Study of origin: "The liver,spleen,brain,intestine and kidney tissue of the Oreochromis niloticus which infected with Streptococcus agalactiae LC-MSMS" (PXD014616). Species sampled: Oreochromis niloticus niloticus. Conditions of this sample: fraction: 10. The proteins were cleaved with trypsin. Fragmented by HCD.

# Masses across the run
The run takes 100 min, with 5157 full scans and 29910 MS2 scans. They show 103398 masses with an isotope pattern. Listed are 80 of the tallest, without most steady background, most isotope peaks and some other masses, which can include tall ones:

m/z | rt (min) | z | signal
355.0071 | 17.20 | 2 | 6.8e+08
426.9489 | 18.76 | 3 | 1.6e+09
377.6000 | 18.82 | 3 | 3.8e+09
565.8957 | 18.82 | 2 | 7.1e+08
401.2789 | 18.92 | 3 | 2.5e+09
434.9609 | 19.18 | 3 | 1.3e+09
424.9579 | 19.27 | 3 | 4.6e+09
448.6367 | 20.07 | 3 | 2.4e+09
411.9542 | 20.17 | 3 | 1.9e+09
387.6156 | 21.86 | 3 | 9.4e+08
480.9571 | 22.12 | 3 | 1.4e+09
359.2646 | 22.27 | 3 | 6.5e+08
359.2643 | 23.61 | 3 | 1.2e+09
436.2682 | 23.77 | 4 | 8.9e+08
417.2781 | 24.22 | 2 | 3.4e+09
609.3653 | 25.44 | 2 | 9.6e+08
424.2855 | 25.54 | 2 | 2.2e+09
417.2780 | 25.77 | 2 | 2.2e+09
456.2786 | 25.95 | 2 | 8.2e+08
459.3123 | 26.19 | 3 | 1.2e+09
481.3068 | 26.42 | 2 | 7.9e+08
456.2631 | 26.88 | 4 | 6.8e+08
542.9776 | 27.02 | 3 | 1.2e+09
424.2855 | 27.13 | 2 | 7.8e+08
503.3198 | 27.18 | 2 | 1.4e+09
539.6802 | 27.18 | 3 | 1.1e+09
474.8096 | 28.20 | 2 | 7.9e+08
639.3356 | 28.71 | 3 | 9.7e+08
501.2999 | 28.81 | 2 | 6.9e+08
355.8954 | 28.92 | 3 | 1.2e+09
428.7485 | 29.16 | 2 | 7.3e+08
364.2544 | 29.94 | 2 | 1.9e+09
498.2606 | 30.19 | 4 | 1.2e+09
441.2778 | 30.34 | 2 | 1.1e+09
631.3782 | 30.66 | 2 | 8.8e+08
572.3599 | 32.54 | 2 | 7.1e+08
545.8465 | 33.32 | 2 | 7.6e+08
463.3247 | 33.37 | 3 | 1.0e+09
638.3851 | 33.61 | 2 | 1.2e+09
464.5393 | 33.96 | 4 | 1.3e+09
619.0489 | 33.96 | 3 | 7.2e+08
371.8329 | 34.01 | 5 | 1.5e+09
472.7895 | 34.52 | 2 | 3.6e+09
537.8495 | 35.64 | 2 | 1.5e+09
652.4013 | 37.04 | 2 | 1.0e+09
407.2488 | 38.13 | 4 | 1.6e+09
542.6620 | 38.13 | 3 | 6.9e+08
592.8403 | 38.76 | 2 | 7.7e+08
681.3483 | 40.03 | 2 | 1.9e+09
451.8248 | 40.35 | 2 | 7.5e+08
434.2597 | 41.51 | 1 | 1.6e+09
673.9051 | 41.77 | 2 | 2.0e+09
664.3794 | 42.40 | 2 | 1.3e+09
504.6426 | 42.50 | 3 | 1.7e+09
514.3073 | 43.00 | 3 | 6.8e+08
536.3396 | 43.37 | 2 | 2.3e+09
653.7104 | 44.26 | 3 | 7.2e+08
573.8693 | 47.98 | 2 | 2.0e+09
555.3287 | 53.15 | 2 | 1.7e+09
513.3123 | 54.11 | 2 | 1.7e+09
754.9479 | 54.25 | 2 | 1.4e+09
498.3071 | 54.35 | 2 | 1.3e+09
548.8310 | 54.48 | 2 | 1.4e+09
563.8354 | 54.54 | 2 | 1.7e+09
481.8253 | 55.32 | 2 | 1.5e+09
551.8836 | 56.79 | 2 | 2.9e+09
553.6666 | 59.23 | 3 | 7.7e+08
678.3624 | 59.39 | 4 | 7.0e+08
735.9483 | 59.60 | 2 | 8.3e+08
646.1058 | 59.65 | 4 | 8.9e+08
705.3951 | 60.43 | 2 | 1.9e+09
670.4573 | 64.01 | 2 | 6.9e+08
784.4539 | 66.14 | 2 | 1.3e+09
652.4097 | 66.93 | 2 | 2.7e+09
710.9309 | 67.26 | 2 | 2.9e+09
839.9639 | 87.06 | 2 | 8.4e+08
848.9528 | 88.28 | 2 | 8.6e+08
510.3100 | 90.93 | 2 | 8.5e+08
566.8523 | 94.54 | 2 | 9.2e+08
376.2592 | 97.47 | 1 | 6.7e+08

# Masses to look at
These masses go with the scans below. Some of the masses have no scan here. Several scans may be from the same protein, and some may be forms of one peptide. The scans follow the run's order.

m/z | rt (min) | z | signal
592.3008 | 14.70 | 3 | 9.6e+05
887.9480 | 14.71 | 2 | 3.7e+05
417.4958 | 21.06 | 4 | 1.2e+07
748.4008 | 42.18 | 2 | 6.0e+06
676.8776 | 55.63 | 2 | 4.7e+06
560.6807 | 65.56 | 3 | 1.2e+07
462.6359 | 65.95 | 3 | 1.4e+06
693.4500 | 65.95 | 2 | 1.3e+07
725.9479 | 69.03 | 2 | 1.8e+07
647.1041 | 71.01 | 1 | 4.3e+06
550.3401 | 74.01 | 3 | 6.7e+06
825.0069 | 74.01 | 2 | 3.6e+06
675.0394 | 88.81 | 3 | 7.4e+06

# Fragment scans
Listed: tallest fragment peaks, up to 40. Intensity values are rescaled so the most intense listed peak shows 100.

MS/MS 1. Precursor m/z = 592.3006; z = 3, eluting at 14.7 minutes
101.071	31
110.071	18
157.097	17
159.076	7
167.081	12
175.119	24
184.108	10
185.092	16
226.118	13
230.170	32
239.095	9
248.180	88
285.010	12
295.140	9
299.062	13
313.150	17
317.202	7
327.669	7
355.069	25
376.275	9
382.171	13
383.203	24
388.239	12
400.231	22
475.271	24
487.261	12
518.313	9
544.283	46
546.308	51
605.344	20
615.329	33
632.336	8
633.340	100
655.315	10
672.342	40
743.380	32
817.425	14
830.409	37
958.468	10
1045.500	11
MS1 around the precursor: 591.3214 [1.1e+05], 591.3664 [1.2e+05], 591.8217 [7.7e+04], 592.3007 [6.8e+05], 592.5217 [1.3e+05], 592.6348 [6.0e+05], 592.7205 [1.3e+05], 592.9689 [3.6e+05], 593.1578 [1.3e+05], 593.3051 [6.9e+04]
Sequences that fit:
1. [TMT6plex]-SASASPSQSAQGSPQR (very strong, 99%)
Source protein: Synapsin III (SYN3, I3JUJ0)
Identified fragments:
m/z 633.340: b5
m/z 546.308: b4
m/z 544.283: y5
m/z 672.342: y6
m/z 830.409: y8
m/z 615.329: b5-18
m/z 743.380: y7
m/z 230.170: cleaved tag
m/z 101.071: imm(Q)
m/z 475.271: b3
m/z 383.203: y3-17
m/z 175.119: y1
m/z 400.231: y3
m/z 605.344: a5
m/z 157.097: SP-28 internal
m/z 313.150: PSQ internal
m/z 185.092: SP internal
m/z 817.425: b7
m/z 226.118: PQ internal
m/z 388.239: b2
m/z 487.261: y4
m/z 167.081: SP-18 internal
m/z 1045.500: y10
m/z 655.315: y6-17
m/z 958.468: y9
m/z 295.140: PSQ-18 internal
m/z 518.313: a4
m/z 327.669: y6-18^2+
m/z 317.202: b1
m/z 159.076: AS internal

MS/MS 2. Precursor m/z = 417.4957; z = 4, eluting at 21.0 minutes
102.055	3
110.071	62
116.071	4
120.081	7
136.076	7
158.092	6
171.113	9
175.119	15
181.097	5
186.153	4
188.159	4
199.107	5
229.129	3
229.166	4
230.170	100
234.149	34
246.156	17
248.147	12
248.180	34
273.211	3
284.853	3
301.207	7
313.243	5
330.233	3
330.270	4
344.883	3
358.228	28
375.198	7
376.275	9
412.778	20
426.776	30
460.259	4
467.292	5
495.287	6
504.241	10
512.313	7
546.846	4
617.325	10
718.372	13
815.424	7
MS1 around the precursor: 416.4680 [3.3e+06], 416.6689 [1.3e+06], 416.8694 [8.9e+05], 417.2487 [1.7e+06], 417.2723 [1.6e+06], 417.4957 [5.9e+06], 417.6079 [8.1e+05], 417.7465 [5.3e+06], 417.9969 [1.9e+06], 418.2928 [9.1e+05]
Sequences that fit:
1. [TMT6plex]-AGHK[TMT6plex]PTLEEAR (very strong, 99%)
Source protein: Aminopeptidase (NPEPPS, A0A669EJ52)
Identified fragments:
m/z 230.170: cleaved tag
m/z 110.071: imm(H)
m/z 426.776: b4^2+
m/z 358.228: b2
m/z 246.156: y2
m/z 175.119: y1
m/z 718.372: y6
m/z 248.147: b3^2+
m/z 504.241: y4
m/z 617.325: y5
m/z 171.113: PT-28 internal
m/z 301.207: b1
m/z 375.198: y3
m/z 815.424: y7
m/z 158.092: y1-17
m/z 495.287: b3
m/z 181.097: PT-18 internal
m/z 467.292: a3
m/z 199.107: PT internal
m/z 284.853: b4^3+
m/z 330.233: a2
m/z 273.211: a1
m/z 102.055: imm(E)
m/z 229.129: y2-17

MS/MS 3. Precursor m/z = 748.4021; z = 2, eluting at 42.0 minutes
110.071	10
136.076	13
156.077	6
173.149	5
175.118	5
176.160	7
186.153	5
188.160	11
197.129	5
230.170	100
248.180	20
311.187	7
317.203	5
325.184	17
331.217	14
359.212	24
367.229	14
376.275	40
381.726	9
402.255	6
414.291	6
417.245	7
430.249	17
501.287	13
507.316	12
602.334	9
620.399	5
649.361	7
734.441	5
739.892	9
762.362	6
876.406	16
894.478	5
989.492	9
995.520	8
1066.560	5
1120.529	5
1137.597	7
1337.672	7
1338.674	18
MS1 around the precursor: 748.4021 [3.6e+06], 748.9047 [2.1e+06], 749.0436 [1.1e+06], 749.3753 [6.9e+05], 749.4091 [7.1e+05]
Sequences that fit:
1. [TMT6plex]-EAATC[Carbamidomethyl]NLMK[TMT6plex] (very strong, 99%)
Source protein: Protein phosphatase 2, regulatory subunit A, beta a (PPP2R1B, I3JFS5)
Identified fragments:
m/z 230.170: cleaved tag
m/z 376.275: y1
m/z 359.212: b1
m/z 430.249: b2
m/z 876.406: b6
m/z 331.217: a1
m/z 501.287: b3
m/z 507.316: y2
m/z 989.492: b7
m/z 602.334: b4
m/z 739.892: prec-17^2+
m/z 995.520: y6
m/z 1137.597: y8
m/z 402.255: a2
m/z 762.362: b5
m/z 1066.560: y7
m/z 1120.529: b8
m/z 894.478: y5
m/z 734.441: y4
m/z 620.399: y3

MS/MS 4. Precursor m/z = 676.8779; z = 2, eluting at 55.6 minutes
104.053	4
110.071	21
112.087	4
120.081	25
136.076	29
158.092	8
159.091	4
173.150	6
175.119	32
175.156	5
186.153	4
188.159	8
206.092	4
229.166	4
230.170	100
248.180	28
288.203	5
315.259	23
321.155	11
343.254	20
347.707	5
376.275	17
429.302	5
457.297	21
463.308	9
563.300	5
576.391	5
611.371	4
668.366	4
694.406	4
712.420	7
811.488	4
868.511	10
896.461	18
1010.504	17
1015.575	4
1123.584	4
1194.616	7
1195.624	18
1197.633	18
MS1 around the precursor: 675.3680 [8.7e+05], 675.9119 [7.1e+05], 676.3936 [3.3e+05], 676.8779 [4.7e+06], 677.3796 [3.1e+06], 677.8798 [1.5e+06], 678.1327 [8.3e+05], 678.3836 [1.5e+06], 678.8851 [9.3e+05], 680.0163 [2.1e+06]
Sequences that fit:
1. [TMT6plex]-INPGTVGFYR (very strong, 99%)
Source protein: Aminopeptidase (NPEPPS, A0A669EJ52)
Identified fragments:
m/z 230.170: cleaved tag
m/z 175.119: y1
m/z 136.076: imm(Y)
m/z 120.081: imm(F)
m/z 315.259: a1
m/z 457.297: b2
m/z 343.254: b1
m/z 896.461: y8
m/z 1010.504: y9
m/z 321.155: y2-17
m/z 868.511: b7
m/z 158.092: y1-17
m/z 712.420: b5
m/z 429.302: a2
m/z 811.488: b6
m/z 112.087: imm(R-17)
m/z 668.366: prec-17^2+
m/z 694.406: b5-18
m/z 1015.575: b8
m/z 611.371: b4

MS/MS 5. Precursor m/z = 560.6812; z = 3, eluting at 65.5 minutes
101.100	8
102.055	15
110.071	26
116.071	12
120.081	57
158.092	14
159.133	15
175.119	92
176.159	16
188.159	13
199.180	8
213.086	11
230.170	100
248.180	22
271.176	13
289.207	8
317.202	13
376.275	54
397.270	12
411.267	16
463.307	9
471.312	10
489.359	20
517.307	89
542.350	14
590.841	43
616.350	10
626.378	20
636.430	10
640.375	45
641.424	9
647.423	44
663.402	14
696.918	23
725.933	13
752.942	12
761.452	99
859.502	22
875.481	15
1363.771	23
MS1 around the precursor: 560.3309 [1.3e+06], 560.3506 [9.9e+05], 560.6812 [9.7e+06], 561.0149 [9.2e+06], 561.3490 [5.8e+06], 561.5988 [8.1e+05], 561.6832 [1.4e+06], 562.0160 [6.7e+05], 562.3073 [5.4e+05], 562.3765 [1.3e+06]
Sequences that fit:
1. [TMT6plex]-SFK[TMT6plex]PDFVLIR (very strong, 99%)
Source protein: Synapsin III (SYN3, I3JUJ0)
Identified fragments:
m/z 230.170: cleaved tag
m/z 175.119: y1
m/z 517.307: b5^2+
m/z 120.081: imm(F)
m/z 640.375: b7^2+
m/z 647.423: y5
m/z 590.841: b6^2+
m/z 696.918: b8^2+
m/z 859.502: y7
m/z 411.267: b3^2+
m/z 158.092: y1-17
m/z 271.176: y2-17
m/z 317.202: b1
m/z 213.086: PD internal
m/z 289.207: a1

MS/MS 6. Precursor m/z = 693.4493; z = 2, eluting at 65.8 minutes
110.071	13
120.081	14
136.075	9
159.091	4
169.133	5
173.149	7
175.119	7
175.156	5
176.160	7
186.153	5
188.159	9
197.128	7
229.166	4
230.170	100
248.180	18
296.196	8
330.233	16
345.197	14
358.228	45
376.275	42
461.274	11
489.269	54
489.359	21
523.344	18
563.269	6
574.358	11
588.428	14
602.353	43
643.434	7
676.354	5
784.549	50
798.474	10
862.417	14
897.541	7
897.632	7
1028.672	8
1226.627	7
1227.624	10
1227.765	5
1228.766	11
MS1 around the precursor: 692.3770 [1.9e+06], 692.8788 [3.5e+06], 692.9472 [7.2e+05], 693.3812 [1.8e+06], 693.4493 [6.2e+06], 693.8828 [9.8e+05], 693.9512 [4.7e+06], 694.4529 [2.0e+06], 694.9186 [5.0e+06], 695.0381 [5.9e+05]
Sequences that fit:
1. [TMT6plex]-QMLPVVLK[TMT6plex] (very strong, 99%)
Source protein: Protein phosphatase 2, regulatory subunit A, beta a (PPP2R1B, I3JFS5)
Identified fragments:
m/z 230.170: cleaved tag
m/z 489.269: b2
m/z 784.549: y5
m/z 358.228: b1
m/z 602.353: b3
m/z 376.275: y1
m/z 489.359: y2
m/z 330.233: a1
m/z 588.428: y3
m/z 574.358: a3
m/z 461.274: a2
m/z 798.474: b5
m/z 1028.672: y7
m/z 296.196: PVV internal
m/z 897.632: y6
m/z 897.541: b6
m/z 197.128: PV internal
m/z 169.133: PV-28 internal

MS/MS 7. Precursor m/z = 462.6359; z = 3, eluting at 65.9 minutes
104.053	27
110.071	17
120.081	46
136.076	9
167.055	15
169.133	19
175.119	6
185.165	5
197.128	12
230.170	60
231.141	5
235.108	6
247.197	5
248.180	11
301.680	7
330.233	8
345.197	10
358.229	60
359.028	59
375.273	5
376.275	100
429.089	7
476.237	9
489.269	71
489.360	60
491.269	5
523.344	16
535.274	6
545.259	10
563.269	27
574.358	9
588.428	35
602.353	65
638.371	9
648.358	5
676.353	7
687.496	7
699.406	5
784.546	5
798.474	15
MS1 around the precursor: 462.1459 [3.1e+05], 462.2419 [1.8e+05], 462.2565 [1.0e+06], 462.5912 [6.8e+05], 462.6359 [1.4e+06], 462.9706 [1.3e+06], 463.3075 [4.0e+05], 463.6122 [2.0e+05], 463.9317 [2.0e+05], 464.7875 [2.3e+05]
The same neutral mass as scan 6, in a different charge state and at about the same time. The peaks in common include scan 6's b1, b2, b3, b5, y1, y2, y3 and y5.
Sequences that fit:
1. [TMT6plex]-QMLPVVLK[TMT6plex] (very strong, 99%)
Source protein: Protein phosphatase 2, regulatory subunit A, beta a (PPP2R1B, I3JFS5)
Identified fragments:
m/z 376.275: y1
m/z 489.269: b2
m/z 602.353: b3
m/z 230.170: cleaved tag
m/z 358.229: b1
m/z 489.360: y2
m/z 588.428: y3
m/z 104.053: imm(M)
m/z 169.133: PV-28 internal
m/z 798.474: b5
m/z 197.128: PV internal
m/z 574.358: a3
m/z 330.233: a1
m/z 687.496: y4
m/z 699.406: b4
m/z 784.546: y5

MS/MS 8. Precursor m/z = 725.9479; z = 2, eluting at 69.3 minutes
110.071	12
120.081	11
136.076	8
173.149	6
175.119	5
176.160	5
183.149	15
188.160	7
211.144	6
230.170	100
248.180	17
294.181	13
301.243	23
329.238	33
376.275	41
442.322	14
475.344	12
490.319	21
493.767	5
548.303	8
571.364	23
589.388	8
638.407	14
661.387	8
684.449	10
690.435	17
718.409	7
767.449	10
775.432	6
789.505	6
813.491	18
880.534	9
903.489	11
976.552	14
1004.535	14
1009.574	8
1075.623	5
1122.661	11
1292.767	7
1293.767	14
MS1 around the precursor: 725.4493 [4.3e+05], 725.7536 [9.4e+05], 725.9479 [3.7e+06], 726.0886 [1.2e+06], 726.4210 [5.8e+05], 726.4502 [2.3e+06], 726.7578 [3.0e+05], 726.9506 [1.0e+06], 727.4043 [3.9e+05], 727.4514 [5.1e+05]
Sequences that fit:
1. [TMT6plex]-VLELEYVK[TMT6plex] (very strong, 99%)
Source protein: Protein phosphatase 2, regulatory subunit A, beta a (PPP2R1B, I3JFS5)
Identified fragments:
m/z 230.170: cleaved tag
m/z 376.275: y1
m/z 329.238: b1
m/z 571.364: b3
m/z 301.243: a1
m/z 813.491: b5
m/z 638.407: y3
m/z 442.322: b2
m/z 976.552: b6
m/z 475.344: y2
m/z 1122.661: y7
m/z 767.449: y4
m/z 684.449: b4
m/z 880.534: y5
m/z 1009.574: y6
m/z 136.076: imm(Y)
m/z 1075.623: b7

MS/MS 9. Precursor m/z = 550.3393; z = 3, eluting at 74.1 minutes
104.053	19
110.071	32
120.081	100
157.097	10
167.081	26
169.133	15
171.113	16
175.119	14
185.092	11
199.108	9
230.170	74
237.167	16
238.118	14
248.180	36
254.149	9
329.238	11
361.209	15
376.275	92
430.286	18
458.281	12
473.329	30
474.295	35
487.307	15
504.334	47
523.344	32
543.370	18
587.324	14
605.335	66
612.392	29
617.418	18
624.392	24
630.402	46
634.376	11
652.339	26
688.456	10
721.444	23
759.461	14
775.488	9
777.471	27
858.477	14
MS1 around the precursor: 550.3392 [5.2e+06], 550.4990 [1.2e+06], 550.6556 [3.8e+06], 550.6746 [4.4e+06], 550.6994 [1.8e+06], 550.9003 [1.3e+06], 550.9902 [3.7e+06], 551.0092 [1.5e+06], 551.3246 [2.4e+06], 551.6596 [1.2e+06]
Sequences that fit:
1. [TMT6plex]-VTLSFPSALQK[TMT6plex] (very strong, 99%)
Source protein: Aminopeptidase (NPEPPS, A0A669EJ52)
Identified fragments:
m/z 120.081: imm(F)
m/z 376.275: y1
m/z 230.170: cleaved tag
m/z 504.334: y2
m/z 630.402: b4
m/z 612.392: b4-18
m/z 777.471: b5
m/z 167.081: PS-18 internal
m/z 430.286: b2
m/z 543.370: b3
m/z 617.418: y3
m/z 487.307: y2-17
m/z 759.461: b5-18
m/z 329.238: b1
m/z 185.092: PS internal
m/z 688.456: y4
m/z 157.097: PS-28 internal
m/z 775.488: y5

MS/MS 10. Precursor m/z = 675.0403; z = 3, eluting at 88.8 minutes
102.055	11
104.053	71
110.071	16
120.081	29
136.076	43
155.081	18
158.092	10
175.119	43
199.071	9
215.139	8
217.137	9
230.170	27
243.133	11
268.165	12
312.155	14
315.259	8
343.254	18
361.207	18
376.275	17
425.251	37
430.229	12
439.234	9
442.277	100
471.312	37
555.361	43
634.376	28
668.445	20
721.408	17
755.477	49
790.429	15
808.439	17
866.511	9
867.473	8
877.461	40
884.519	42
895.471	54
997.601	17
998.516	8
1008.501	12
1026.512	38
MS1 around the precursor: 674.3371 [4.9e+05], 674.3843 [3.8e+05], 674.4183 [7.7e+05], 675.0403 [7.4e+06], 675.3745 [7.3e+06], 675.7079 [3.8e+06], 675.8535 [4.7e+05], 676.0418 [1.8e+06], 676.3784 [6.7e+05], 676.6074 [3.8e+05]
Sequences that fit:
1. [TMT6plex]-IQYSSSMLESLLPGIR (very strong, 99%)
Source protein: Aminopeptidase (NPEPPS, A0A669EJ52)
Identified fragments:
m/z 442.277: y4
m/z 104.053: imm(M)
m/z 895.471: b6
m/z 755.477: y7
m/z 555.361: y5
m/z 175.119: y1
m/z 136.076: imm(Y)
m/z 884.519: y8
m/z 877.461: b6-18
m/z 1026.512: b7
m/z 425.251: y4-17
m/z 471.312: b2
m/z 634.376: b3
m/z 230.170: cleaved tag
m/z 668.445: y6
m/z 155.081: PG internal
m/z 343.254: b1
m/z 721.408: b4
m/z 997.601: y9
m/z 808.439: b5
m/z 790.429: b5-18
m/z 268.165: LPG internal
m/z 1008.501: b7-18
m/z 102.055: imm(E)
m/z 243.133: LE internal
m/z 158.092: y1-17
m/z 866.511: y8-18
m/z 998.516: a7
m/z 215.139: LE-28 internal
m/z 315.259: a1
m/z 867.473: a6

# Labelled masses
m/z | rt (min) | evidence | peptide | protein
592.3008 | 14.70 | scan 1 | [TMT6plex]-SASASPSQSAQGSPQR | SYN3
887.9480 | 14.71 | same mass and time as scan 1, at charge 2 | [TMT6plex]-SASASPSQSAQGSPQR | SYN3
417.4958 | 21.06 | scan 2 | [TMT6plex]-AGHK[TMT6plex]PTLEEAR | NPEPPS
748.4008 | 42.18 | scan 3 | [TMT6plex]-EAATC[Carbamidomethyl]NLMK[TMT6plex] | PPP2R1B
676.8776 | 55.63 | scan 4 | [TMT6plex]-INPGTVGFYR | NPEPPS
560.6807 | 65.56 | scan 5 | [TMT6plex]-SFK[TMT6plex]PDFVLIR | SYN3
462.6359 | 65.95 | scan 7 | [TMT6plex]-QMLPVVLK[TMT6plex] | PPP2R1B
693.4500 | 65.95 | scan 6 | [TMT6plex]-QMLPVVLK[TMT6plex] | PPP2R1B
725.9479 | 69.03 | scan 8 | [TMT6plex]-VLELEYVK[TMT6plex] | PPP2R1B
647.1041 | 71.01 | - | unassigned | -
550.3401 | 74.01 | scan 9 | [TMT6plex]-VTLSFPSALQK[TMT6plex] | NPEPPS
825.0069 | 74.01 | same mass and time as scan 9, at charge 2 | [TMT6plex]-VTLSFPSALQK[TMT6plex] | NPEPPS
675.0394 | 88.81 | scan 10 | [TMT6plex]-IQYSSSMLESLLPGIR | NPEPPS

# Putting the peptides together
- Scans 1 and 5: 2 peptides of Synapsin III (SYN3, I3JUJ0). These scans cover residues 189-198 and 453-468 of its 541 residues.
- Scans 2, 4, 9 and 10: 4 peptides of Aminopeptidase (NPEPPS, A0A669EJ52). These scans cover residues 159-169, 607-632 and 742-752 of its 943 residues.
- Scans 3, 6, 7 and 8: 3 peptides of Protein phosphatase 2, regulatory subunit A, beta a (PPP2R1B, I3JFS5). These scans cover residues 268-275, 547-555 and 607-614 of its 676 residues.